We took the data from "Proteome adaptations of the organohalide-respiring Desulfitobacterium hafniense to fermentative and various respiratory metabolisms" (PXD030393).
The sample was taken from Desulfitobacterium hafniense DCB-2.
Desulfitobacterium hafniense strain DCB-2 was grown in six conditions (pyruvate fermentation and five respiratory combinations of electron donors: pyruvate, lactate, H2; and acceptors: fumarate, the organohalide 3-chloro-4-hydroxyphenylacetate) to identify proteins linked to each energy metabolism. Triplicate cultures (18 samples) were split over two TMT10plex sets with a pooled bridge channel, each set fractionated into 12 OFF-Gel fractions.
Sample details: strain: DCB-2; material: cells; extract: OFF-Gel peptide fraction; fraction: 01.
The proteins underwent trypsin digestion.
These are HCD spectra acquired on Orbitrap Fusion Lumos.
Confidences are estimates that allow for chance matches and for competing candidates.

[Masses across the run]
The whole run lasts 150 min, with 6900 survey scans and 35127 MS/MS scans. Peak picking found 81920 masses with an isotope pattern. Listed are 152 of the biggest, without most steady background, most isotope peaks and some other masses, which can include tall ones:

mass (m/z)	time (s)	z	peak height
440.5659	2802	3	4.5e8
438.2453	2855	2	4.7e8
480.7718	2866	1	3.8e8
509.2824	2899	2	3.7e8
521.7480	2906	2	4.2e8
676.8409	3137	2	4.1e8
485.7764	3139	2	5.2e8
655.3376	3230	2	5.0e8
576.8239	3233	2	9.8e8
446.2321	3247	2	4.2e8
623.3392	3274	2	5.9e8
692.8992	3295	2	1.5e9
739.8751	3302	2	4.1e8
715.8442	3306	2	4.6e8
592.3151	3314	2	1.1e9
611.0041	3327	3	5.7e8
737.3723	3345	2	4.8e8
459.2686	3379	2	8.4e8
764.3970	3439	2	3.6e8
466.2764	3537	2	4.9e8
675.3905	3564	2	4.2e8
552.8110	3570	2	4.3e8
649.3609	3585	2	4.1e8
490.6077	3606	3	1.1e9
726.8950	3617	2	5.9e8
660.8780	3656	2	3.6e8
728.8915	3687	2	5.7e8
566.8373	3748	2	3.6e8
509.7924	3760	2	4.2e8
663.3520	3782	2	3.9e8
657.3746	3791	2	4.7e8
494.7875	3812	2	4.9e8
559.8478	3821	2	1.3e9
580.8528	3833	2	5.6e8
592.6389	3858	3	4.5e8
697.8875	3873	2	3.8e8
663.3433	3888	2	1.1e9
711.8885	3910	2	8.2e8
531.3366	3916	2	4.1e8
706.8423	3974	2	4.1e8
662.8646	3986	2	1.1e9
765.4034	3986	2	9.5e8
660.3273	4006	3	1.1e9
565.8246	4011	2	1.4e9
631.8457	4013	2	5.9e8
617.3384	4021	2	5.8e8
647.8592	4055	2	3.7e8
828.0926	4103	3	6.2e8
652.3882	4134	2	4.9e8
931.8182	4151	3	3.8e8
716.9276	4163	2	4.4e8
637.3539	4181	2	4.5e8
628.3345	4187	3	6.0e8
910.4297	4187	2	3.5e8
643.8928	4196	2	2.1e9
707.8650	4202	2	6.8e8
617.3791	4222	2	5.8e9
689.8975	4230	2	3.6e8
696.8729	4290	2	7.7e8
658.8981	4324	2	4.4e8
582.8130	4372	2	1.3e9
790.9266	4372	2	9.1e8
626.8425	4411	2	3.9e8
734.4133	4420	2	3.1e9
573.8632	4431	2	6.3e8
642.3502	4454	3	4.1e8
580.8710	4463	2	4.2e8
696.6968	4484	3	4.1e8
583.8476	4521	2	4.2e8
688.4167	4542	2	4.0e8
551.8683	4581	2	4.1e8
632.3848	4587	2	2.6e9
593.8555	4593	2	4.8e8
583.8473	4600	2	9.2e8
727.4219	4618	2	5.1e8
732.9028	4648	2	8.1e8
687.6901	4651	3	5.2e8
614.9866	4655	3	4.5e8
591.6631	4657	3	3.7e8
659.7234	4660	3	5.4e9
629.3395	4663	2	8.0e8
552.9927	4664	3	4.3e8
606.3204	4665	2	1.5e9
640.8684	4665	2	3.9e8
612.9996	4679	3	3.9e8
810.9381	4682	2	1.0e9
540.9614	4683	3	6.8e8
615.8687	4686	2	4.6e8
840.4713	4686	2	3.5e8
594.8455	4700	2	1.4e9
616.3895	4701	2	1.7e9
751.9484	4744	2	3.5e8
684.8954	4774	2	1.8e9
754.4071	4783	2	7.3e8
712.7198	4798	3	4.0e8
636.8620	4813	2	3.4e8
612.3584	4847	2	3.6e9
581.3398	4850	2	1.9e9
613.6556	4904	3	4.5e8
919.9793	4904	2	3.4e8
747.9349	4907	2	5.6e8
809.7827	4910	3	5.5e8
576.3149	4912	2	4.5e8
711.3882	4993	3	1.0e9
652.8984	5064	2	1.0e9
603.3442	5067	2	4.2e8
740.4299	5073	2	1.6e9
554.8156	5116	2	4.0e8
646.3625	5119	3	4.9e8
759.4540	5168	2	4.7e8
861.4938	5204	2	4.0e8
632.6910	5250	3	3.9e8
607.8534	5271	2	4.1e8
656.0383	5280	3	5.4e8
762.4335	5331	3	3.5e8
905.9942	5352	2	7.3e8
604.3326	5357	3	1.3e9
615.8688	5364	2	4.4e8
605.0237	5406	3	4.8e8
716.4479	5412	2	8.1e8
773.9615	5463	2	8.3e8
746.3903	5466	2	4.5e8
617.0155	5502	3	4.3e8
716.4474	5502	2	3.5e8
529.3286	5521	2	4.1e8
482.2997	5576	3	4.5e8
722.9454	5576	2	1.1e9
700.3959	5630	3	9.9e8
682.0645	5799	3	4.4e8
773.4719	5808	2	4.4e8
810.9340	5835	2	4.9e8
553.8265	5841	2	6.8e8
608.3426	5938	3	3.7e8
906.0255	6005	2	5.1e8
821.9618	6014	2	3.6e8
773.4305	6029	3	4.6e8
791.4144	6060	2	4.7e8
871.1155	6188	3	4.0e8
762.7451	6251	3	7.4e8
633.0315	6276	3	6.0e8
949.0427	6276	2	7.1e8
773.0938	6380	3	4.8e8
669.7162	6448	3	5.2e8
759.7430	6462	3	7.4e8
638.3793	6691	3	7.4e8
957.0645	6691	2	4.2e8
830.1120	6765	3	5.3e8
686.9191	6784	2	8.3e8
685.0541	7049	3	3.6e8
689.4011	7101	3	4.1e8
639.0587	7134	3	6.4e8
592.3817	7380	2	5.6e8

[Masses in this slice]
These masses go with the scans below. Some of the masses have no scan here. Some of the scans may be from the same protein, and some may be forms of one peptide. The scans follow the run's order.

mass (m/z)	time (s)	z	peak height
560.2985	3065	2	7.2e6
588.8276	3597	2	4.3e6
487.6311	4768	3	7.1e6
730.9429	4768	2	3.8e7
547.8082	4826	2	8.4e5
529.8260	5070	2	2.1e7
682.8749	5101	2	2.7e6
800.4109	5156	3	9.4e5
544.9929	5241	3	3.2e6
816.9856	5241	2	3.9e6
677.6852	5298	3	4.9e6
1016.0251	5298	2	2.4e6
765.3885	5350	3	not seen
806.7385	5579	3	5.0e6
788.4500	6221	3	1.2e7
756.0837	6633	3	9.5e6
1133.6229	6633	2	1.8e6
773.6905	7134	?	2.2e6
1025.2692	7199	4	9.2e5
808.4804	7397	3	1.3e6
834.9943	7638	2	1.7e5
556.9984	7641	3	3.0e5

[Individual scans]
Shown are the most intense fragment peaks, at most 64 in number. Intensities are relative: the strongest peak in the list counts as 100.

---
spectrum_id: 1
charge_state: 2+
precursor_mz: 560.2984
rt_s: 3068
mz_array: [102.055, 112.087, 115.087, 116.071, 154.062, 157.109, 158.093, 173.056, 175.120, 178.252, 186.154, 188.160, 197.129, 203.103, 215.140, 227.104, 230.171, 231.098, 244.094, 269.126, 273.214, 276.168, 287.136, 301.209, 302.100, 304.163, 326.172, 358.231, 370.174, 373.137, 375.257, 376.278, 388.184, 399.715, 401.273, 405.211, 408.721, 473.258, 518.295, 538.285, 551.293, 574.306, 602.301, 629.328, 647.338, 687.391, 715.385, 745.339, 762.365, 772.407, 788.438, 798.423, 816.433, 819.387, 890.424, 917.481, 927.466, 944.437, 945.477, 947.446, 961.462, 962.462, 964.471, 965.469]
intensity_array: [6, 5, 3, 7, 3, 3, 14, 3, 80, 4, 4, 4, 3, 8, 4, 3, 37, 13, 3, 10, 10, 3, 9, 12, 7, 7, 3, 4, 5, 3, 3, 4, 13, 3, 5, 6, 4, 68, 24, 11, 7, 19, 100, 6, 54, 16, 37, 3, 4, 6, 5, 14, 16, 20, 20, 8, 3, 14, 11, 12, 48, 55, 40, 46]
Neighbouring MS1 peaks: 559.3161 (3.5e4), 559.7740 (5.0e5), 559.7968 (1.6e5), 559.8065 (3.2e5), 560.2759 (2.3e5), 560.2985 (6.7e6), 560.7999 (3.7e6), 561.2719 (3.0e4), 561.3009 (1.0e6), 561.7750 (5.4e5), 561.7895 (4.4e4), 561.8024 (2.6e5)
Marked peaks:
- 602.301: b4
- 175.120: y1
- 473.258: b3
- 647.338: y5
- 230.171: tag ion
- 715.385: b5
- 518.295: y4
- 819.387: y7
- 574.306: a4
- 687.391: a5
- 816.433: b6
- 798.423: b6-H2O
- 158.093: y1-NH3
- 388.184: y3-NH3
- 231.098: internal-TE
- 301.209: b1
- 945.477: b7
- 273.214: a1
- 287.136: y2-NH3
- 203.103: internal-TE-CO
- 917.481: a7
- 304.163: y2
- 551.293: p-H2O++
- 302.100: internal-GDE
- 102.055: immonium E
- 405.211: y3
- 629.328: y5-H2O
- 112.087: immonium R-NH3
- 788.438: a6
- 358.231: b2
- 762.365: y6
- 215.140: internal-IT
- 197.129: internal-IT-H2O
- 927.466: b7-H2O
- 745.339: y6-NH3
- 157.109: y1-H2O
- 173.056: internal-GD
Suggested sequence: [TMT6plex]-AGDEITER (very high, 99%)
From: Cell division protein (Dhaf_2994, B8FYU4)

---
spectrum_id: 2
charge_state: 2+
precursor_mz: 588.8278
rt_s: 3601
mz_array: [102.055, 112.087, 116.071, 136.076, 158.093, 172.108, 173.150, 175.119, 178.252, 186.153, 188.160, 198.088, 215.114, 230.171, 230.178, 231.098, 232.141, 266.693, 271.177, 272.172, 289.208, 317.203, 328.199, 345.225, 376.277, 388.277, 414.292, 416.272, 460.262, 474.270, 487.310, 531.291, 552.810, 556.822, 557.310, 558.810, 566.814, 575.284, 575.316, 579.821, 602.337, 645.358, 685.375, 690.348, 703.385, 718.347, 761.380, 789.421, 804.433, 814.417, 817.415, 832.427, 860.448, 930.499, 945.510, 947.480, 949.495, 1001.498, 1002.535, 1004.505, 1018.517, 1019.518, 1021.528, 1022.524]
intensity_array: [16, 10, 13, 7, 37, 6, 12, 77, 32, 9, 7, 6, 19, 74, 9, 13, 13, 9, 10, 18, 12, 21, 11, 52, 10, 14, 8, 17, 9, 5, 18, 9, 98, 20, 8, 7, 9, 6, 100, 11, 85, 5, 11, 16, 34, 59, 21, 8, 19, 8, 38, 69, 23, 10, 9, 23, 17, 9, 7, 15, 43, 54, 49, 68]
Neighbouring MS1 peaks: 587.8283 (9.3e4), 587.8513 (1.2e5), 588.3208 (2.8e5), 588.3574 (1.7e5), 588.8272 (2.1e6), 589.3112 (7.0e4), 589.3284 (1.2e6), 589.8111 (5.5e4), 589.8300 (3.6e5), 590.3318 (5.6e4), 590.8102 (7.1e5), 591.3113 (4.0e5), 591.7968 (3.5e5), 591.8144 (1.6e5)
Marked peaks:
- 575.316: y5
- 602.337: b4
- 175.119: y1
- 230.171: tag ion
- 832.427: b6
- 345.225: y3
- 158.093: y1-NH3
- 703.385: b5
- 860.448: y8
- 761.380: y7
- 317.203: b1
- 804.433: a6
- 215.114: y2-NH3
- 487.310: b3
- 416.272: b2
- 690.348: y6
- 102.055: immonium E
- 388.277: a2
- 232.141: y2
- 231.098: internal-TE
- 289.208: a1
- 579.821: p-H2O++
- 328.199: y3-NH3
- 685.375: b5-H2O
- 112.087: immonium R-NH3
- 945.510: b7
- 557.310: y5-H2O
- 814.417: b6-H2O
- 1002.535: b8
- 474.270: y4
Suggested sequence: [TMT6plex]-SVADTEIGR (very high, 99%)
From: Nitrilase/cyanide hydratase and apolipoprotein N-acyltransferase (Dhaf_0304, B8G0V2)

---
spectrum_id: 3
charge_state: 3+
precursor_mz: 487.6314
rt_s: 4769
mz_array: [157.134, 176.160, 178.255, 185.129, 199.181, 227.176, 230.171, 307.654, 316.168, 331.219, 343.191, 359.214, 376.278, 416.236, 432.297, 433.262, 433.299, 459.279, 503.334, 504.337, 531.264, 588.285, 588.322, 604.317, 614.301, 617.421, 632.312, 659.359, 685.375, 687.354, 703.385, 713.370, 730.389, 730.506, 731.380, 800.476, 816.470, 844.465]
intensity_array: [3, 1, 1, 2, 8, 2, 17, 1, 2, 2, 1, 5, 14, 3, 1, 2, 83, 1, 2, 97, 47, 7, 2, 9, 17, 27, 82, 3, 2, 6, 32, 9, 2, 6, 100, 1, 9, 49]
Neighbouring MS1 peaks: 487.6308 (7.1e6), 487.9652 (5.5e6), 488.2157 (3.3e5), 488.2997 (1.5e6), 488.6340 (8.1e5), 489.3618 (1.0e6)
Marked peaks:
- 731.380: b5
- 504.337: y3
- 433.299: y2
- 632.312: b4
- 844.465: b6
- 531.264: b3
- 703.385: a5
- 617.421: y4
- 230.171: tag ion
- 614.301: b4-H2O
- 376.278: y1
- 816.470: a6
- 713.370: b5-H2O
- 604.317: a4
- 199.181: internal-LI-CO
- 730.506: y5
- 359.214: b1
- 157.134: internal-IA-CO
- 416.236: b2
- 227.176: internal-LI
- 185.129: internal-IA
- 331.219: a1
Suggested sequence: [TMT6plex]-EGDTVLIAGK[TMT6plex] (very high, 99%)
From: UDP-N-acetylmuramoyl-L-alanyl-D-glutamate--2,6-diaminopimelate ligase (murE, B8FT61)

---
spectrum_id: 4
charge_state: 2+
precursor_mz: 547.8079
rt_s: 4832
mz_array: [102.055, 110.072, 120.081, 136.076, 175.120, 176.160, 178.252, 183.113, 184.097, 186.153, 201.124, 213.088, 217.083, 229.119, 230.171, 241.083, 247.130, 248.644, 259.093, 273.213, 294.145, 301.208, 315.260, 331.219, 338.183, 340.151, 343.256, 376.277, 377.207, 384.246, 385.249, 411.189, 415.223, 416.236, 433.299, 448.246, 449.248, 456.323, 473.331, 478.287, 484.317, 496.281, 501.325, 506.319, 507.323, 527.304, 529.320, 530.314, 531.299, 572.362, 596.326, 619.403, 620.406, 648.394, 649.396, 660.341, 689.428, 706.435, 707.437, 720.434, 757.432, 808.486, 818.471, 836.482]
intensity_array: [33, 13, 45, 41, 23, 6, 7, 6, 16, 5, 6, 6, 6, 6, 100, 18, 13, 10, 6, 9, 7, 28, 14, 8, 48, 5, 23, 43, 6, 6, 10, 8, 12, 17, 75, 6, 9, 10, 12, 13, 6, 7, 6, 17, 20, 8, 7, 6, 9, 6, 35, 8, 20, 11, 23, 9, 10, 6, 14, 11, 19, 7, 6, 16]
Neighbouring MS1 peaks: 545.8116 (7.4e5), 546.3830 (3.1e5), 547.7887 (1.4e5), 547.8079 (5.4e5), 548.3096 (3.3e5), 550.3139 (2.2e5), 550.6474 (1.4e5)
Marked peaks:
- 230.171: tag ion
- 338.183: y2
- 136.076: immonium Y
- 301.208: b1
- 175.120: y1
- 757.432: b5
- 416.236: b2
- 273.213: a1
- 529.320: b3
- 501.325: a3
Suggested sequence: [TMT6plex]-ADLLDYR (high, 90%)
From: UDP-N-acetylmuramoyl-L-alanyl-D-glutamate--2,6-diaminopimelate ligase (murE, B8FT61)

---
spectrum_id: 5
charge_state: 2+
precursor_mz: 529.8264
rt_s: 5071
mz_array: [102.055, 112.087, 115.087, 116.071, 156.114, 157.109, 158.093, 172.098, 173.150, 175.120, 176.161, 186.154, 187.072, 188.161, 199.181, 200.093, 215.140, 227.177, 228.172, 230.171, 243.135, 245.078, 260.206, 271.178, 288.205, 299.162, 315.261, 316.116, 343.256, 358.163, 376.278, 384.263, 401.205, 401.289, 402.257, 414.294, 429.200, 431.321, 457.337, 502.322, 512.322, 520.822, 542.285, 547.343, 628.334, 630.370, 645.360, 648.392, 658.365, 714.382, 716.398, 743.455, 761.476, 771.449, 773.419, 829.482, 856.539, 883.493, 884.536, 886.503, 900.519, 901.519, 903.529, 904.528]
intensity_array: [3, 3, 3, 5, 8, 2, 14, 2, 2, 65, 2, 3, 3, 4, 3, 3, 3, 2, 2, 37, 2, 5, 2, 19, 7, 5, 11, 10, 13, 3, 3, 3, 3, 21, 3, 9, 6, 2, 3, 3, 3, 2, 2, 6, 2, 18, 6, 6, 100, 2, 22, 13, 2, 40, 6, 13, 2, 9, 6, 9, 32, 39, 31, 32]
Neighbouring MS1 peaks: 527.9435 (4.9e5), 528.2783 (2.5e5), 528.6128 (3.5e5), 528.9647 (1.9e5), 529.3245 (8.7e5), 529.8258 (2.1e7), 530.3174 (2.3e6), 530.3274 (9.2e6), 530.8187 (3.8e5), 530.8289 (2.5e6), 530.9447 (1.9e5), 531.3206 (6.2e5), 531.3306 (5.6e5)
Marked peaks:
- 658.365: b4
- 175.120: y1
- 771.449: b5
- 230.171: tag ion
- 716.398: y6
- 401.289: y3
- 271.178: y2-NH3
- 630.370: a4
- 158.093: y1-NH3
- 343.256: b1
- 743.455: a5
- 315.261: a1
- 316.116: internal-ADE
- 414.294: b2
- 288.205: y2
- 429.200: internal-ADEI
- 645.360: y5
- 884.536: b6
- 245.078: internal-DE
- 187.072: internal-AD
- 215.140: internal-EI-CO
- 112.087: immonium R-NH3
- 102.055: immonium E
- 512.322: y4-H2O
- 358.163: internal-DEI
- 384.263: y3-NH3
- 199.181: internal-IL-CO
- 856.539: a6
- 243.135: internal-EI
- 628.334: y5-NH3
- 227.177: internal-IL
- 157.109: y1-H2O
- 520.822: p-H2O++
Suggested sequence: [TMT6plex]-LADEILR (very high, 98%)
From: Cell division protein (Dhaf_2994, B8FYU4)

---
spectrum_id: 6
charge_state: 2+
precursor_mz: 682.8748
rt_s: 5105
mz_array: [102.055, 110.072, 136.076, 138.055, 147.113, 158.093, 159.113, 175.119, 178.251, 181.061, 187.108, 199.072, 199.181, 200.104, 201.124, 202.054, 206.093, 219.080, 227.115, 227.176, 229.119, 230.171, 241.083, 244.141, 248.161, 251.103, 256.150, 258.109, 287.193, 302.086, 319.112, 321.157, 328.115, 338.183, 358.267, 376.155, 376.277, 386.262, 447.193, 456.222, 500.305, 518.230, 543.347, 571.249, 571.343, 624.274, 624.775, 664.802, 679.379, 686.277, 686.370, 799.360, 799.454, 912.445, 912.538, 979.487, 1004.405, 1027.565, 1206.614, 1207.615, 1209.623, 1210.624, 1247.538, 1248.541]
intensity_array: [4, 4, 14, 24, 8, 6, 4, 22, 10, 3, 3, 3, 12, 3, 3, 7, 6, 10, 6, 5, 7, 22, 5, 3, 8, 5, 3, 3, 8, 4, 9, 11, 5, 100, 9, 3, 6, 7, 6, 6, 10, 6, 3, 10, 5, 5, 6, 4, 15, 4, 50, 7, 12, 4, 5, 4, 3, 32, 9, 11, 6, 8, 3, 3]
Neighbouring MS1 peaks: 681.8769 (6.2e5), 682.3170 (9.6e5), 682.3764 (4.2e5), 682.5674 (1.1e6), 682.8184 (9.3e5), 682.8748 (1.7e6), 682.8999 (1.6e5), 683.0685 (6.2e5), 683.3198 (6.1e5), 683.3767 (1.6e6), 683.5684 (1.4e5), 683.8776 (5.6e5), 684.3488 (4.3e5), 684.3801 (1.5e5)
Relative to scan 4, this peptide measures about 270.13 Da heavier. Shared peaks include that scan's y1 and y2. Moved by the same mass: scan 4's b1 to 571.343 (b4 here), b2 to 686.370 (b5 here), b3 to 799.454 (b6 here), b5 to 1027.565 (b8 here).
Marked peaks:
- 338.183: y2
- 686.370: b5
- 1027.565: b8
- 230.171: tag ion
- 175.119: y1
- 679.379: y5
- 136.076: immonium Y
- 199.181: internal-LL-CO
- 799.454: b6
- 321.157: y2-NH3
- 500.305: b3
- 358.267: a2
- 287.193: b1
- 386.262: b2
- 229.119: internal-DL
- 158.093: y1-NH3
- 912.538: b7
- 571.343: b4
- 227.176: internal-LL
- 979.487: y8
- 543.347: a4
- 201.124: internal-DL-CO
Suggested sequence: [TMT6plex]-GVNADLLDYR (very high, 99%)
From: UDP-N-acetylmuramoyl-L-alanyl-D-glutamate--2,6-diaminopimelate ligase (murE, B8FT61)

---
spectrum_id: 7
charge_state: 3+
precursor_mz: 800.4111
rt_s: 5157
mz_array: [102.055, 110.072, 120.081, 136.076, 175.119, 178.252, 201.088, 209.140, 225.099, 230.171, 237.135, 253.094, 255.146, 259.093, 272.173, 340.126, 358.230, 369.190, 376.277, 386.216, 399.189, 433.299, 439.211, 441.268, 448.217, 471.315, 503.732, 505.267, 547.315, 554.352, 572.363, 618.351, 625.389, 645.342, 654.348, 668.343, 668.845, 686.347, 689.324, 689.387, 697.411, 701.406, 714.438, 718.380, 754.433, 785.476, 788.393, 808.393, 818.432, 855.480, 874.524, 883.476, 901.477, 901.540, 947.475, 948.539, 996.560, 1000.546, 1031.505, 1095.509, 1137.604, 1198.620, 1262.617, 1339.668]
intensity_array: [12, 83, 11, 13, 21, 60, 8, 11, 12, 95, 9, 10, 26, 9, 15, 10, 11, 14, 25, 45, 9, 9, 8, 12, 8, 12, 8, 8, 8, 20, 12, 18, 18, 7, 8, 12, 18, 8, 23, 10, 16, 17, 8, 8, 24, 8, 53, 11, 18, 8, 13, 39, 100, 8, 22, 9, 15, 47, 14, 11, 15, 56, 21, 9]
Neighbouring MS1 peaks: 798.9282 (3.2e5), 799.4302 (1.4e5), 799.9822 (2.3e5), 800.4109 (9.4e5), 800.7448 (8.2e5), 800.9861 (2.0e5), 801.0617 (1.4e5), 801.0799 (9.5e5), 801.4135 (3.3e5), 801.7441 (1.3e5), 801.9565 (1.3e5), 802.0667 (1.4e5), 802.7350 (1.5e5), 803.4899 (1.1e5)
Marked peaks:
- 901.477: y8
- 230.171: tag ion
- 110.072: immonium H
- 1198.620: b10-CH4SO
- 788.393: y7
- 1000.546: y9
- 386.216: y3
- 883.476: b7-CH4SO
- 255.146: y2-NH3
- 754.433: b6-CH4SO
- 689.324: y6
- 947.475: b7
- 175.119: y1
- 1262.617: b10
- 554.352: b4-CH4SO
- 625.389: b5-CH4SO
- 618.351: b4
- 818.432: b6
- 272.173: y2
- 1137.604: y10
- 996.560: b8-CH4SO
- 369.190: y3-NH3
- 102.055: immonium E
- 225.099: internal-DH-CO
- 441.268: b3-CH4SO
- 209.140: internal-HV-CO
- 689.387: b5
- 253.094: internal-DH
- 340.126: internal-SDH
- 1339.668: y12
- 237.135: internal-HV
- 259.093: internal-EE
- 505.267: b3
- 201.088: internal-AE
Suggested sequence: [TMT6plex]-M[Oxidation]GAIAEELSDHVIVTSDNPR (very high, 99%)
From: UDP-N-acetylmuramoyl-L-alanyl-D-glutamate--2,6-diaminopimelate ligase (murE, B8FT61)

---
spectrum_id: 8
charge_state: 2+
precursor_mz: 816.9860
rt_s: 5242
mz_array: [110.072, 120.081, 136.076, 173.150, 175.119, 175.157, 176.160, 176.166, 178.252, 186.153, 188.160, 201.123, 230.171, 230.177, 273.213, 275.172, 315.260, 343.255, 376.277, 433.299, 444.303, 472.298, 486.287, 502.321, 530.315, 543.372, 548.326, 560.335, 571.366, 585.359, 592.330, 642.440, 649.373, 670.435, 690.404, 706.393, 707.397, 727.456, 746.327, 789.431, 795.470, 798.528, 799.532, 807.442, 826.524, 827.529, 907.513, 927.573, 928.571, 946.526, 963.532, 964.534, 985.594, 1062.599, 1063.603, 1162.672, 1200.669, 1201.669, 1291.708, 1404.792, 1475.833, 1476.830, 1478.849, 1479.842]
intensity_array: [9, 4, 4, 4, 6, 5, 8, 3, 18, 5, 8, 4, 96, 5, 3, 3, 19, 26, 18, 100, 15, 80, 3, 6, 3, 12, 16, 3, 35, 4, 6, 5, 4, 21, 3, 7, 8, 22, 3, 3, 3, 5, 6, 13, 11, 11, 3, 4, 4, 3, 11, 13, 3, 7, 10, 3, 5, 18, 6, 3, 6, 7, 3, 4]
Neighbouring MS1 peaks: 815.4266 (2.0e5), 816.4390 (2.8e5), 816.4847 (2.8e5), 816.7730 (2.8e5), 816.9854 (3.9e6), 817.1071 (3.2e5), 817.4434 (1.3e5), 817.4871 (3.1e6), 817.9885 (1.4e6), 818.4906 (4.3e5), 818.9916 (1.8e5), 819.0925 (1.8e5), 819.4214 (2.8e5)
Marked peaks:
- 433.299: y2
- 230.171: tag ion
- 472.298: b2
- 571.366: b3
- 343.255: b1
- 727.456: b5
- 670.435: b4
- 315.260: a1
- 376.277: y1
- 548.326: y3
- 444.303: a2
- 964.534: y8 isotope
- 807.442: y6
- 543.372: a3
- 963.532: y8
- 827.529: b6 isotope
- 826.524: b6
- 706.393: y5
- 1062.599: y9
- 1200.669: b10
- 798.528: a6
- 642.440: a4
- 649.373: y4
- 928.571: b7 isotope
- 927.573: b7
- 201.123: internal-VT
- 530.315: y3-H2O
- 789.431: y6-H2O
Suggested sequence: [TMT6plex]-LEVVGVTGTN[Deamidated]GK[TMT6plex] (very high, 99%)
From: UDP-N-acetylmuramoyl-L-alanyl-D-glutamate--2,6-diaminopimelate ligase (murE, B8FT61)

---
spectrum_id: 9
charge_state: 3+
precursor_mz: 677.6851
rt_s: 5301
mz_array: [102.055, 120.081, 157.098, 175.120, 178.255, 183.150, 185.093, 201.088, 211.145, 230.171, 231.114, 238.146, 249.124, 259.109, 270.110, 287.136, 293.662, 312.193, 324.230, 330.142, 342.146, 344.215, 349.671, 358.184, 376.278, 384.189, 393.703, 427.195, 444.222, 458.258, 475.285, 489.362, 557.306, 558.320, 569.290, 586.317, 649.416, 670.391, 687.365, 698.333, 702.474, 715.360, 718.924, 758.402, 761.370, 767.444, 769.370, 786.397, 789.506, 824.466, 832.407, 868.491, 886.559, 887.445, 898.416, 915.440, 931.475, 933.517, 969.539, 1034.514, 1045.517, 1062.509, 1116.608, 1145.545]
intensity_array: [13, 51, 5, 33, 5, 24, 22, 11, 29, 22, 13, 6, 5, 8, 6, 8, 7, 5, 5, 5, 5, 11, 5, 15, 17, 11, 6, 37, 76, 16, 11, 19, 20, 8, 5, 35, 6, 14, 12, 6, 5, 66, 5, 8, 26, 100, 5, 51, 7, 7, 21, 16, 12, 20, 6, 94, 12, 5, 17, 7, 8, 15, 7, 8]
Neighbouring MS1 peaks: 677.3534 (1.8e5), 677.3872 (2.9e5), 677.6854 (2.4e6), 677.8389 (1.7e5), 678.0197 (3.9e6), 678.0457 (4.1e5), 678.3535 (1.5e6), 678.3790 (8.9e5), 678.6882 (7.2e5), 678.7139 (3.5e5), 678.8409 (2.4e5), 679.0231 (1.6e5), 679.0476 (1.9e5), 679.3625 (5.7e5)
Marked peaks:
- 767.444: y7
- 915.440: b6
- 444.222: y4
- 715.360: b4
- 786.397: b5
- 120.081: immonium F
- 427.195: y4-NH3
- 586.317: b3
- 175.120: y1
- 211.145: internal-PL
- 183.150: internal-PL-CO
- 230.171: tag ion
- 887.445: a6
- 557.306: y5
- 969.539: y9
- 868.491: y8
- 458.258: b2
- 1062.509: b7
- 670.391: y6
- 102.055: immonium E
- 231.114: internal-FT-H2O
- 687.365: a4
- 201.088: internal-EA
- 344.215: b1
- 758.402: a5
- 1145.545: b8-H2O
- 558.320: a3
- 1116.608: y10
- 1034.514: a7
- 270.110: internal-PGD
- 898.416: b6-NH3
- 698.333: b4-NH3
- 769.370: b5-NH3
- 249.124: internal-FT
- 569.290: b3-NH3
- 324.230: internal-PLI
- 330.142: y3-NH3
- 312.193: internal-TPL
Suggested sequence: [TMT6plex]-NNQEAEFTTPLIPGDR (very high, 99%)
From: Cell division protein (Dhaf_2994, B8FYU4)

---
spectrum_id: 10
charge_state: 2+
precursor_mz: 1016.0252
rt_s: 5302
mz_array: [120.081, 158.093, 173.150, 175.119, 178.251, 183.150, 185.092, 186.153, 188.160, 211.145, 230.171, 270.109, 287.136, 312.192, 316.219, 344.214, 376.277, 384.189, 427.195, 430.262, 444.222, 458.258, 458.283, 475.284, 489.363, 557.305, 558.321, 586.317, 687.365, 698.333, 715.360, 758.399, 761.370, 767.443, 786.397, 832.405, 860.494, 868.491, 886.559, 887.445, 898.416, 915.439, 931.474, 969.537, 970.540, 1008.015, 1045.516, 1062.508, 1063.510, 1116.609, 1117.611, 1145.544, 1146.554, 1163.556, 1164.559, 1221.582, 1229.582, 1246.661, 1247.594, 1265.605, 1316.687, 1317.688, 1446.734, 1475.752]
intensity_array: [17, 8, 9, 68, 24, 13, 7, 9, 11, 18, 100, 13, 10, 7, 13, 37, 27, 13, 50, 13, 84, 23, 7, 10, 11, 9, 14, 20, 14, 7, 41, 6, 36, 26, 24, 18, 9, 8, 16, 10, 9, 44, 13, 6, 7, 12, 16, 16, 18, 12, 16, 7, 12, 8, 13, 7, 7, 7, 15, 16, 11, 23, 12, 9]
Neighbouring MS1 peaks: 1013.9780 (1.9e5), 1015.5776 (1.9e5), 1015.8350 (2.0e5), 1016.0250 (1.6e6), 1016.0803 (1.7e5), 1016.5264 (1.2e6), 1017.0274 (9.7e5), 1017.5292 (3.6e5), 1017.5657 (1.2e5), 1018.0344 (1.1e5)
Same neutral mass as scan 9, in a different charge state and at about the same time. Shared peaks include scan 9's b7, y1, y4, y5, y7, y8, y9 and y10.
Marked peaks:
- 230.171: tag ion
- 444.222: y4
- 175.119: y1
- 427.195: y4-NH3
- 915.439: b6
- 715.360: b4
- 344.214: b1
- 767.443: y7
- 786.397: b5
- 458.258: b2
- 586.317: b3
- 211.145: internal-PL
- 1063.510: b7 isotope
- 120.081: immonium F
- 1062.508: b7
- 1117.611: y10 isotope
- 558.321: a3
- 687.365: a4
- 430.262: a2
- 316.219: a1
- 183.150: internal-PL-CO
- 270.109: internal-PGD
- 1116.609: y10
- 1316.687: y12
- 887.445: a6
- 557.305: y5
- 898.416: b6-NH3
- 1163.556: b8
- 158.093: y1-NH3
- 868.491: y8
- 698.333: b4-NH3
- 1145.544: b8-H2O
- 312.192: internal-TPL
- 970.540: y9 isotope
- 758.399: a5
- 969.537: y9
Suggested sequence: [TMT6plex]-NNQEAEFTTPLIPGDR (very high, 99%)
From: Cell division protein (Dhaf_2994, B8FYU4)

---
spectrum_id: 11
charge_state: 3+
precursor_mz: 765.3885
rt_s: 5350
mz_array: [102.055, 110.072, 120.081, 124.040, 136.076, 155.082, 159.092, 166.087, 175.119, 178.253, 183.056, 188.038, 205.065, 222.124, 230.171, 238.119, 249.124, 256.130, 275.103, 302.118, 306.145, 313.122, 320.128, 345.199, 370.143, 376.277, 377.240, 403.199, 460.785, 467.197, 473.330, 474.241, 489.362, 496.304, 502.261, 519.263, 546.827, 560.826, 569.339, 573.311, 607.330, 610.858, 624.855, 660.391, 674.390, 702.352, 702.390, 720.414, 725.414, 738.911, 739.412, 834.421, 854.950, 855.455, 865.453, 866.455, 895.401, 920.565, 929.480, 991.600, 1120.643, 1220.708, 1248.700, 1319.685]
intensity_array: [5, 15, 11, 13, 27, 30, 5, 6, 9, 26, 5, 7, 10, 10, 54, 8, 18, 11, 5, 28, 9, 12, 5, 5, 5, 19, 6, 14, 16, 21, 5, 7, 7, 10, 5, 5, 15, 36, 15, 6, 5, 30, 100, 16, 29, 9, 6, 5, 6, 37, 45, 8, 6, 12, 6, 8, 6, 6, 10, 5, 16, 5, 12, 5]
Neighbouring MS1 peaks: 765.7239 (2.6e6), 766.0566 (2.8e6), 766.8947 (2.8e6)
Marked peaks:
- 624.855: b7++
- 230.171: tag ion
- 739.412: b9++ isotope
- 738.911: b9++
- 560.826: b6++
- 155.082: internal-PG
- 674.390: b8++
- 302.118: internal-PGM[Oxidation]
- 136.076: immonium Y
- 467.197: y4
- 249.124: y2-CH4SO
- 1120.643: b6
- 460.785: b4++
- 403.199: y4-CH4SO
- 313.122: y2
- 1248.700: b7
- 120.081: immonium F
- 256.130: internal-TPG
- 496.304: b5++
- 205.065: internal-GM[Oxidation]
- 306.145: y3-CH4SO
- 238.119: internal-TPG-H2O
- 920.565: b4
- 854.950: b11-H2O++
- 377.240: b1
- 166.087: y1
- 991.600: b5
- 102.055: immonium E
- 1220.708: a7
- 370.143: y3
Suggested sequence: [TMT6plex]-FK[TMT6plex]GEAEQVEYSTPGM[Oxidation]F (high, 95%); alternatively [TMT6plex]-FK[TMT6plex]GEAEQVEYSTP[Oxidation]GMF (very low, 5%)
Too few site-determining ions to place the modification firmly.
From: UDP-N-acetylmuramoyl-L-alanyl-D-glutamate--2,6-diaminopimelate ligase (murE, B8FT61)

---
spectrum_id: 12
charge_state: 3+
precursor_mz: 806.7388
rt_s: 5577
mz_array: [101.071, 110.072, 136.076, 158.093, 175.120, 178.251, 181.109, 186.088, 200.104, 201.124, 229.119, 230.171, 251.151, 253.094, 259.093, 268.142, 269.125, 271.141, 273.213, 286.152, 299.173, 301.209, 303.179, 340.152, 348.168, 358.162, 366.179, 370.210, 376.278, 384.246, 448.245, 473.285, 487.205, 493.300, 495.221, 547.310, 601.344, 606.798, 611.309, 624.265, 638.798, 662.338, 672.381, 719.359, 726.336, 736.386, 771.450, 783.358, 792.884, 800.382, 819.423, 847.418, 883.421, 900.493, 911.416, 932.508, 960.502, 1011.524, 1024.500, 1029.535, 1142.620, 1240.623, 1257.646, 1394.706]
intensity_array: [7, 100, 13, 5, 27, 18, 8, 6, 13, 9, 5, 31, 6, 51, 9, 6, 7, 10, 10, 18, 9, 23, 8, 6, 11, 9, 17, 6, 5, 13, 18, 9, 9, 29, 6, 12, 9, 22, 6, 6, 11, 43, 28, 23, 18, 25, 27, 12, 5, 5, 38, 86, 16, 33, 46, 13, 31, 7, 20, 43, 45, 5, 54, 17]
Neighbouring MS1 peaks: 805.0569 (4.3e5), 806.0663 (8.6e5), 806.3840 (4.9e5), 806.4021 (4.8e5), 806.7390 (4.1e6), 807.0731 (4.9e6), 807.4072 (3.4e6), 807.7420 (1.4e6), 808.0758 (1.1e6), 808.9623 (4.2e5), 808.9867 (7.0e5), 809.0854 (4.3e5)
Marked peaks:
- 110.072: immonium H
- 847.418: b6-CH4SO
- 1257.646: y11
- 253.094: internal-HD
- 911.416: b6
- 1142.620: y10
- 1029.535: y9
- 662.338: b4-CH4SO
- 900.493: y8
- 230.171: tag ion
- 960.502: b7-CH4SO
- 672.381: y6
- 175.120: y1
- 771.450: y7
- 301.209: b1
- 719.359: b5-CH4SO
- 1024.500: b7
- 448.245: b2
- 726.336: b4
- 286.152: y2-NH3
- 366.179: internal-IHD
- 1394.706: y12
- 883.421: a6
- 384.246: b2-CH4SO
- 136.076: immonium Y
- 200.104: internal-AQ
- 783.358: b5
- 547.310: b3-CH4SO
- 638.798: b9++
- 273.213: a1
- 271.141: internal-AQA
- 201.124: internal-DI-CO
- 299.173: internal-GQI
- 473.285: y4
- 601.344: y5
- 358.162: internal-DIE
- 487.205: internal-DIEE
- 259.093: internal-EE
- 303.179: y2
- 1011.524: y9-H2O
- 101.071: immonium Q
- 251.151: internal-IH
- 370.210: internal-VAQA
- 186.088: internal-GQ
- 495.221: internal-HDIE
- 611.309: b3
- 340.152: internal-DIE-H2O
- 229.119: internal-DI
- 158.093: y1-NH3
- 1240.623: y11-NH3
Suggested sequence: [TMT6plex]-AM[Oxidation]YDGQIHDIEEVAQAVQR (very high, 99%)
From: Cell division protein (Dhaf_2994, B8FYU4)

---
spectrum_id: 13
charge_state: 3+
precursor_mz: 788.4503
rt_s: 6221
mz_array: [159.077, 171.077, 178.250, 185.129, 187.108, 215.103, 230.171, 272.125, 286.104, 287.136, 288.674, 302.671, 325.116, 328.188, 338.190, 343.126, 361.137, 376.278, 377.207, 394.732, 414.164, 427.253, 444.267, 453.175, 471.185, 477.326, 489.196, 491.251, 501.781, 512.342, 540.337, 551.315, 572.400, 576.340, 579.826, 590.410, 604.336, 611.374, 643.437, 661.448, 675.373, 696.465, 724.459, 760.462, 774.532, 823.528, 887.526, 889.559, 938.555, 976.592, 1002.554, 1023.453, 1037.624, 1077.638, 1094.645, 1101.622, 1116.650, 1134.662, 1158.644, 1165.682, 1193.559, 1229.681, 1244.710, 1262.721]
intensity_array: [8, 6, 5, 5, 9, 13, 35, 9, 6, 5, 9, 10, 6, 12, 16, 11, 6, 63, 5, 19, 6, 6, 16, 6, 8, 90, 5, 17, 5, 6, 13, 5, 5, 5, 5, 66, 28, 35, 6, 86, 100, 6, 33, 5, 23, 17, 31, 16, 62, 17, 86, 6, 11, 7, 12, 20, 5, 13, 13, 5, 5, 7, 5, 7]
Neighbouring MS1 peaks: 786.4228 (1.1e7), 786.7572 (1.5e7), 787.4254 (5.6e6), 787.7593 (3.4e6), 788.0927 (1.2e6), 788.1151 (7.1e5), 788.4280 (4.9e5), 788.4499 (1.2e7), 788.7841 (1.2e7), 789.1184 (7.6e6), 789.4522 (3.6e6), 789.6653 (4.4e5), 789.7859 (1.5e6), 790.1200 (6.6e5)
Marked peaks:
- 675.373: b4
- 477.326: y2
- 1002.554: b7
- 661.448: y4
- 590.410: y3
- 376.278: y1
- 938.555: b7-CH4SO
- 611.374: b4-CH4SO
- 230.171: tag ion
- 724.459: b5-CH4SO
- 887.526: b6
- 604.336: b3
- 774.532: y5
- 1101.622: b8
- 976.592: y7
- 823.528: b6-CH4SO
- 491.251: b2
- 889.559: y6
- 540.337: b3-CH4SO
- 1134.662: y9
- 1158.644: b9
- 215.103: internal-VD
- 1094.645: b9-CH4SO
- 328.188: internal-LVD
- 1037.624: b8-CH4SO
- 187.108: internal-VD-CO
- 272.125: internal-DVG
- 159.077: internal-GT
- 1077.638: y8
- 1262.721: y11
- 1229.681: b10
- 427.253: b2-CH4SO
- 361.137: internal-GTSD
- 643.437: y4-H2O
- 576.340: a3
- 287.136: internal-GAGT
- 1244.710: y11-H2O
- 1165.682: b10-CH4SO
- 1116.650: y9-H2O
- 572.400: y3-H2O
- 185.129: internal-LA
- 377.207: b1
Suggested sequence: [TMT6plex]-M[Oxidation]NLALVDVGAGTSDIALTK[TMT6plex] (very high, 99%)
From: Cell division protein (Dhaf_2994, B8FYU4)

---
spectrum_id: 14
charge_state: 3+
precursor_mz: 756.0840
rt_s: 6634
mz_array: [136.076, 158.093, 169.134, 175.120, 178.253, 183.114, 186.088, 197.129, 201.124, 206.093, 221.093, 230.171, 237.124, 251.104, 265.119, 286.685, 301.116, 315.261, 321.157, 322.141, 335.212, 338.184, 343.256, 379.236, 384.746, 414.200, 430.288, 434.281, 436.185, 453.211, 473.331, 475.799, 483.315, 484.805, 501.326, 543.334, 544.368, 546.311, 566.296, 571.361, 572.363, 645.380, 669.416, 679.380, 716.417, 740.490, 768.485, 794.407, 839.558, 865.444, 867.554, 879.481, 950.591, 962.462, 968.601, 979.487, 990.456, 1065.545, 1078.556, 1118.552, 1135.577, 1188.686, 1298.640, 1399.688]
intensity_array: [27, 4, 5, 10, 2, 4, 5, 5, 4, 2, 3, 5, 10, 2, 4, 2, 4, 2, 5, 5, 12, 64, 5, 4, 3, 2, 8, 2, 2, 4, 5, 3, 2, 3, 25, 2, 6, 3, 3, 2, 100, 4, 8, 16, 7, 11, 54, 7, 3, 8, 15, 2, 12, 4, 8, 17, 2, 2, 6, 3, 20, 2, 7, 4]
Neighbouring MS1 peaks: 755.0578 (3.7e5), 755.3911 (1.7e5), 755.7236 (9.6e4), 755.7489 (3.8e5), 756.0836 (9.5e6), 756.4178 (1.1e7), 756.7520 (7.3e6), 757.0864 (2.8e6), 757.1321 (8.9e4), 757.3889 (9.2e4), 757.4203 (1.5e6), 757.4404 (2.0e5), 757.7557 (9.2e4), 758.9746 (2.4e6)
Against scan 6, the neutral mass is about 901.50 Da heavier. The peaks in common include that scan's y1, y2, y5 and y8. Shifted by that mass: scan 6's b1 to 1188.686 (b10 here).
Marked peaks:
- 572.363: b4
- 338.184: y2
- 768.485: b6
- 136.076: immonium Y
- 501.326: b3
- 1135.577: y10
- 979.487: y8
- 679.380: y5
- 867.554: b7
- 950.591: b8-H2O
- 740.490: a6
- 237.124: internal-TY-CO
- 175.120: y1
- 669.416: b5
- 430.288: b2
- 865.444: y7
- 968.601: b8
- 794.407: y6
- 1298.640: y11
- 544.368: a4
- 1078.556: y9
- 343.256: b1
- 321.157: y2-NH3
- 186.088: internal-NA
- 169.134: internal-PV-CO
- 322.141: internal-TYG
- 230.171: tag ion
- 197.129: internal-PV
- 473.331: a3
- 1399.688: y12
- 453.211: y3
- 201.124: internal-VT
- 301.116: internal-NAD
- 265.119: internal-TY
- 962.462: y8-NH3
- 158.093: y1-NH3
- 183.114: internal-VT-H2O
- 566.296: y4
- 839.558: a7
- 221.093: internal-YG
- 1118.552: y10-NH3
- 436.185: y3-NH3
- 315.261: a1
- 1188.686: b10
- 414.200: internal-NADL
- 483.315: b3-H2O
Suggested sequence: [TMT6plex]-LSAAPVVTYGVNADLLDYR (very high, 99%)
From: UDP-N-acetylmuramoyl-L-alanyl-D-glutamate--2,6-diaminopimelate ligase (murE, B8FT61)

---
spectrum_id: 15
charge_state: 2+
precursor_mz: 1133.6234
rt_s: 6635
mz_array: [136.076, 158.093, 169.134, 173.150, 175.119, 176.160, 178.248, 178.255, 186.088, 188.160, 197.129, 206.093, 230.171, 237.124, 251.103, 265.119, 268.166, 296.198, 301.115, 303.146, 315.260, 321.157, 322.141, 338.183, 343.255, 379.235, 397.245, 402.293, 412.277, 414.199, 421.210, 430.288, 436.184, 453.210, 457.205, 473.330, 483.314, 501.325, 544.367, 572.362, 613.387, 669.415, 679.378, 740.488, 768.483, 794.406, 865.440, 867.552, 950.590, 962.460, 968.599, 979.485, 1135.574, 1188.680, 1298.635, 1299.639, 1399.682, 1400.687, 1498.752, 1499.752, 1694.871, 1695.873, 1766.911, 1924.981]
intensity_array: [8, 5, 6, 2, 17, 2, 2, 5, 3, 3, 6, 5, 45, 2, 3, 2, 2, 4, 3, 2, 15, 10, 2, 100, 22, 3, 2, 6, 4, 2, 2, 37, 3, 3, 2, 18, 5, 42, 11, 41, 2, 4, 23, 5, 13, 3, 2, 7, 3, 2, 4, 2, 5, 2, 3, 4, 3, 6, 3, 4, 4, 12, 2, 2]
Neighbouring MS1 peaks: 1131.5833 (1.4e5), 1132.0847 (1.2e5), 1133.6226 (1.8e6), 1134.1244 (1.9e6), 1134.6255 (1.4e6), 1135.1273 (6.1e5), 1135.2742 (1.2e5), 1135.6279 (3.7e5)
Same neutral mass as scan 14, at another charge and at about the same time. The peaks in common include scan 14's y3, y5, y6, y7, y8, y10, y11 and y12.
Marked peaks:
- 338.183: y2
- 230.171: tag ion
- 501.325: b3
- 572.362: b4
- 430.288: b2
- 679.378: y5
- 343.255: b1
- 473.330: a3
- 175.119: y1
- 315.260: a1
- 768.483: b6
- 544.367: a4
- 321.157: y2-NH3
- 136.076: immonium Y
- 867.552: b7
- 197.129: internal-PV
- 169.134: internal-PV-CO
- 402.293: a2
- 483.314: b3-H2O
- 1135.574: y10
- 158.093: y1-NH3
- 740.488: a6
- 296.198: internal-PVV
- 1694.871: y15
- 669.415: b5
- 968.599: b8
- 1299.639: y11 isotope
- 412.277: b2-H2O
- 1499.752: y13 isotope
- 453.210: y3
- 186.088: internal-NA
- 1298.635: y11
- 794.406: y6
- 1399.682: y12
- 950.590: b8-H2O
- 436.184: y3-NH3
- 301.115: internal-NAD
- 1498.752: y13
- 962.460: y8-NH3
- 979.485: y8
- 1188.680: b10
- 414.199: internal-NADL
- 397.245: internal-PVVT
- 865.440: y7
- 421.210: internal-VTYG
- 268.166: internal-APV
- 322.141: internal-TYG
- 265.119: internal-TY
- 237.124: internal-TY-CO
Suggested sequence: [TMT6plex]-LSAAPVVTYGVNADLLDYR (very high, 99%)
From: UDP-N-acetylmuramoyl-L-alanyl-D-glutamate--2,6-diaminopimelate ligase (murE, B8FT61)

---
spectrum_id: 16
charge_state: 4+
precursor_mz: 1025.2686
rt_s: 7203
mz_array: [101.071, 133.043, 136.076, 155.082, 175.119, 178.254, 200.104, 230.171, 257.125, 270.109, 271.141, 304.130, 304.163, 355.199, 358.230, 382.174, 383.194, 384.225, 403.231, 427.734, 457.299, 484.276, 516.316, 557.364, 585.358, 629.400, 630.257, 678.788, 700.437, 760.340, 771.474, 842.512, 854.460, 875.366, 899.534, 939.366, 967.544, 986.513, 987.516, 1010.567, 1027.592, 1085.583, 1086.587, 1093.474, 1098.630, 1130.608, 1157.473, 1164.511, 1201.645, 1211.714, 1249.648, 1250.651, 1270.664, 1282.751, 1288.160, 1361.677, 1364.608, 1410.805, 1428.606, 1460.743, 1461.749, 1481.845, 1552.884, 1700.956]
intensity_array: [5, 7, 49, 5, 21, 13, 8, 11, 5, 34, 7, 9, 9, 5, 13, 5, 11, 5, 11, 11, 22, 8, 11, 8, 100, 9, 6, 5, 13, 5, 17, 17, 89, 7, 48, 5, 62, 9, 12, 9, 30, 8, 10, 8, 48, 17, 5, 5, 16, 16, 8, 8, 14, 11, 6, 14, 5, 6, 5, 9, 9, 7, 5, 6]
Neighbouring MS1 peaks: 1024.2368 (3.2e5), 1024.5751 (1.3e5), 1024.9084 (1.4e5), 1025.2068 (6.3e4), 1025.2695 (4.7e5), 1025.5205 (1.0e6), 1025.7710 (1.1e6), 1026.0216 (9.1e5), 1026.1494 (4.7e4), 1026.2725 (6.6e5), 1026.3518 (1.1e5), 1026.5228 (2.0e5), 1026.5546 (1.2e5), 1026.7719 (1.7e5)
Marked peaks:
- 585.358: b3
- 854.460: b6
- 967.544: b7
- 136.076: immonium Y
- 899.534: y9
- 1098.630: y11
- 270.109: internal-PGD
- 1027.592: y10
- 457.299: b2
- 175.119: y1
- 771.474: y7
- 842.512: y8
- 1130.608: b8
- 1201.645: b9
- 1211.714: y12
- 1361.677: b10
- 358.230: b1
- 700.437: y6
- 516.316: y4
- 1282.751: y13
- 403.231: y3
- 383.194: internal-PGDL
- 230.171: tag ion
- 629.400: y5
- 1461.749: b11 isotope
- 304.163: y2
- 1010.567: y10-NH3
- 1460.743: b11
- 200.104: internal-AQ
- 557.364: a3
- 133.043: immonium C(cam)
- 271.141: internal-AAQ
- 1481.845: y15
- 630.257: internal-PGM[Oxidation]NVD
- 1410.805: y14
- 155.082: internal-PG
- 1552.884: y16
- 101.071: immonium Q
- 257.125: internal-AQG
- 384.225: internal-AQAI
Suggested sequence: [TMT6plex]-QVQPGDLYAC[Carbamidomethyl]VPGM[Oxidation]NVDGHDFAAQAIAQGAAALLVER (very high, 99%)
From: UDP-N-acetylmuramoyl-L-alanyl-D-glutamate--2,6-diaminopimelate ligase (murE, B8FT61)

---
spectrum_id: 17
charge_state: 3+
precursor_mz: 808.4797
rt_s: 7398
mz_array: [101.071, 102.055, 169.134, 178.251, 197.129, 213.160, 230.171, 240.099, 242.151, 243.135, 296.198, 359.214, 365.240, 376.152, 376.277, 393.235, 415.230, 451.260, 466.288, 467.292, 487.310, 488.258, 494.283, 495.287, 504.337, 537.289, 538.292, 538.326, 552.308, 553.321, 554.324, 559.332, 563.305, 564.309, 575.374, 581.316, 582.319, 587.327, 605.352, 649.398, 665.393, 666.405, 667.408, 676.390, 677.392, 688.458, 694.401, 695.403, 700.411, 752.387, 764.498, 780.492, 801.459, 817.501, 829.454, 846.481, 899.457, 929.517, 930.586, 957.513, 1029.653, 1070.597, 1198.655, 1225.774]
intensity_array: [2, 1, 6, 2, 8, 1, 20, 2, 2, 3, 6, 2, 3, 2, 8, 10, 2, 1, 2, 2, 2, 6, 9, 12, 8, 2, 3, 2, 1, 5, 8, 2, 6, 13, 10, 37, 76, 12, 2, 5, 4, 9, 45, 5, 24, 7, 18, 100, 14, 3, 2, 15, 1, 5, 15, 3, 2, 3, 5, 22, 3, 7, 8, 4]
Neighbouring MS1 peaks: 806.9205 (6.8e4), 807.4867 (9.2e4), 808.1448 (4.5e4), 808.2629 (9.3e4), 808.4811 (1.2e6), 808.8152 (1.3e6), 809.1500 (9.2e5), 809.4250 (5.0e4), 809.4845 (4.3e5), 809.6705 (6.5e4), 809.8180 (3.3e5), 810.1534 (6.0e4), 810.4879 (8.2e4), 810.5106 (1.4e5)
Marked peaks:
- 957.513: b6
- 230.171: tag ion
- 829.454: b5
- 700.411: b4
- 587.327: b3
- 575.374: y3
- 504.337: y2
- 1198.655: b8
- 376.277: y1
- 1070.597: b7
- 688.458: y4
- 488.258: b2
- 296.198: internal-PVV
- 817.501: y5
- 930.586: y6
- 1225.774: y9
- 1029.653: y7
- 929.517: a6
- 538.326: internal-PVVLE
- 101.071: immonium Q
- 559.332: a3
- 487.310: y2-NH3
- 359.214: b1
- 801.459: a5
- 102.055: immonium E
Suggested sequence: [TMT6plex]-EEVLEQIQPVVLELAQK[TMT6plex] (very high, 99%)
From: Cell division protein (Dhaf_2994, B8FYU4)

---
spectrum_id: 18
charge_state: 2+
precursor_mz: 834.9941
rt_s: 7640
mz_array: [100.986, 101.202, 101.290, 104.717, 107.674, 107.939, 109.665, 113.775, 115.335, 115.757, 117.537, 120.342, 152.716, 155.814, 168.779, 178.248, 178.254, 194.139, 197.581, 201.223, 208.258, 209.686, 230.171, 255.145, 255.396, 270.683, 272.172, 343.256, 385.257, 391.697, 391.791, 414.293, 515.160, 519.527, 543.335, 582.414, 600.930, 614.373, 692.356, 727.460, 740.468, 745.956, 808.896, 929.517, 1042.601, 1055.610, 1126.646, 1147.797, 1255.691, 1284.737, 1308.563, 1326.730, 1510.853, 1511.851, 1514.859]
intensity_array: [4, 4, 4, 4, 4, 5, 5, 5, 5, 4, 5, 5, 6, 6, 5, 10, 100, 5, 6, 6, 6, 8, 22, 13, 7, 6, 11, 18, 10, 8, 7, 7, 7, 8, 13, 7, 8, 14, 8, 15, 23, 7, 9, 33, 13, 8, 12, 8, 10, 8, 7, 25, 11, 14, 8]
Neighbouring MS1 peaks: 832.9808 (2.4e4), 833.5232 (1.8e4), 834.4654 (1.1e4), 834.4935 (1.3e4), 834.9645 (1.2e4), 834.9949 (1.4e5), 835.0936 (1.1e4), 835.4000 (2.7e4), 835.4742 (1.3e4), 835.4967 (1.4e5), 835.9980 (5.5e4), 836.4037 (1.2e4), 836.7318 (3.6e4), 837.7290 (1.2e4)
Marked peaks:
- 929.517: b7
- 1326.730: y12
- 740.468: y6
- 230.171: tag ion
- 343.256: b1
- 727.460: b5
- 614.373: b4
- 255.145: y2-NH3
- 1042.601: b8
- 543.335: b3
- 1126.646: y10
- 272.172: y2
- 385.257: y3
- 1255.691: y11
- 1284.737: b10
- 1055.610: y9
- 414.293: b2
Suggested sequence: [TMT6plex]-LAEALSDLLELPR (very high, 99%)
From: Cell division protein (Dhaf_2994, B8FYU4)

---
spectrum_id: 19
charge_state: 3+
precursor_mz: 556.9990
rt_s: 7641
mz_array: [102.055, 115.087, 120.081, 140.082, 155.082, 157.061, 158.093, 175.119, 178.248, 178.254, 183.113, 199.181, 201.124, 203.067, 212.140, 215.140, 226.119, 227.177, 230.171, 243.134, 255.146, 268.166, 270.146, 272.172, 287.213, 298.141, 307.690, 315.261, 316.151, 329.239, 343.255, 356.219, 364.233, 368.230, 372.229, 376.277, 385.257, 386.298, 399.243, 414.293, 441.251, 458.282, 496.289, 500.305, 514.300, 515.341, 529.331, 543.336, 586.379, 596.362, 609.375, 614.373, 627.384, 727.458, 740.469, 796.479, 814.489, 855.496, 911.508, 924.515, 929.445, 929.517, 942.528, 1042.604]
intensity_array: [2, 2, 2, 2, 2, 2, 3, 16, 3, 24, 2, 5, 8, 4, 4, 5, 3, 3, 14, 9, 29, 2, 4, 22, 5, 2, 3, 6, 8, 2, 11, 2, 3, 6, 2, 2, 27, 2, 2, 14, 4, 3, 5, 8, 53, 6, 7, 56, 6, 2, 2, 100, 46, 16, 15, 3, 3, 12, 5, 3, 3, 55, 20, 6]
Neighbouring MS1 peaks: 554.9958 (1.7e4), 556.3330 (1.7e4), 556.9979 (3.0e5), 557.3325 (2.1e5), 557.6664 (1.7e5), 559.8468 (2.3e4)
Same neutral mass as scan 18, at another charge and at about the same time. Recurring here: scan 18's b3, b4, b5, b7, b8, y2, y3 and y6.
Marked peaks:
- 614.373: b4
- 543.336: b3
- 929.517: b7
- 514.300: y4
- 627.384: y5
- 255.146: y2-NH3
- 385.257: y3
- 272.172: y2
- 942.528: y8
- 727.458: b5
- 175.119: y1
- 740.469: y6
- 230.171: tag ion
- 414.293: b2
- 855.496: y7
- 343.255: b1
- 243.134: internal-LE
- 316.151: internal-LSD
- 201.124: internal-LS
- 368.230: y3-NH3
- 586.379: a4
- 315.261: a1
- 1042.604: b8
- 515.341: a3
- 496.289: y4-H2O
- 199.181: internal-LL-CO
- 215.140: internal-LE-CO
- 911.508: b7-H2O
- 203.067: internal-SD
- 814.489: b6
- 924.515: y8-H2O
- 796.479: b6-H2O
- 158.093: y1-NH3
- 227.177: internal-LL
- 298.141: internal-LSD-H2O
- 609.375: y5-H2O
- 102.055: immonium E
- 356.219: internal-LLE
- 596.362: b4-H2O
- 183.113: internal-LS-H2O
- 386.298: a2
Suggested sequence: [TMT6plex]-LAEALSDLLELPR (very high, 99%)
From: Cell division protein (Dhaf_2994, B8FYU4)

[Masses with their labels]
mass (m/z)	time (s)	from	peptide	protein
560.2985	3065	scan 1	[TMT6plex]-AGDEITER	Cell division protein (B8FYU4)
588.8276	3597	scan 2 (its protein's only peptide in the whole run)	[TMT6plex]-SVADTEIGR	Nitrilase/cyanide hydratase and apolipoprotein N-acyltransferase (B8G0V2) (rests on one peptide)
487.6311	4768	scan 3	[TMT6plex]-EGDTVLIAGK[TMT6plex]	murE
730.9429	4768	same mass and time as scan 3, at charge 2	[TMT6plex]-EGDTVLIAGK[TMT6plex]	murE
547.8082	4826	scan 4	[TMT6plex]-ADLLDYR	murE
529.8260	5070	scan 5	[TMT6plex]-LADEILR	Cell division protein (B8FYU4)
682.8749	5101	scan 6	[TMT6plex]-GVNADLLDYR	murE
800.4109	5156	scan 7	[TMT6plex]-M[Oxidation]GAIAEELSDHVIVTSDNPR	murE
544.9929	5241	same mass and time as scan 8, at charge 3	[TMT6plex]-LEVVGVTGTN[Deamidated]GK[TMT6plex]	murE
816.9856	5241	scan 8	[TMT6plex]-LEVVGVTGTN[Deamidated]GK[TMT6plex]	murE
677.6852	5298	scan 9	[TMT6plex]-NNQEAEFTTPLIPGDR	Cell division protein (B8FYU4)
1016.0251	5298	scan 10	[TMT6plex]-NNQEAEFTTPLIPGDR	Cell division protein (B8FYU4)
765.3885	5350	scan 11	[TMT6plex]-FK[TMT6plex]GEAEQVEYSTPGM[Oxidation]F (site uncertain)	murE
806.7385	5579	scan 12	[TMT6plex]-AM[Oxidation]YDGQIHDIEEVAQAVQR	Cell division protein (B8FYU4)
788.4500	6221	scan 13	[TMT6plex]-M[Oxidation]NLALVDVGAGTSDIALTK[TMT6plex]	Cell division protein (B8FYU4)
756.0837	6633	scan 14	[TMT6plex]-LSAAPVVTYGVNADLLDYR	murE
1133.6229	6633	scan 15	[TMT6plex]-LSAAPVVTYGVNADLLDYR	murE
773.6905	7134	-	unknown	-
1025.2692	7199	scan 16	[TMT6plex]-QVQPGDLYAC[Carbamidomethyl]VPGM[Oxidation]NVDGHDFAAQAIAQGAAALLVER	murE
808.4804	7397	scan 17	[TMT6plex]-EEVLEQIQPVVLELAQK[TMT6plex]	Cell division protein (B8FYU4)
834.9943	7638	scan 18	[TMT6plex]-LAEALSDLLELPR	Cell division protein (B8FYU4)
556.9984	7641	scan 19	[TMT6plex]-LAEALSDLLELPR	Cell division protein (B8FYU4)

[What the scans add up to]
- Scans 1, 5, 9, 10, 12, 13, 17, 18 and 19: 7 peptides of Cell division protein (Dhaf_2994, B8FYU4). These scans cover residues 40-58, 207-225, 238-245, 285-308, 329-341 and 677-692 of its 704 residues.
- Scans 3, 4, 6, 7, 8, 11, 14, 15 and 16: 8 peptides of UDP-N-acetylmuramoyl-L-alanyl-D-glutamate--2,6-diaminopimelate ligase (murE, B8FT61). These scans cover residues 39-75, 108-119, 255-273, 290-305, 396-415 and 454-463 of its 495 residues.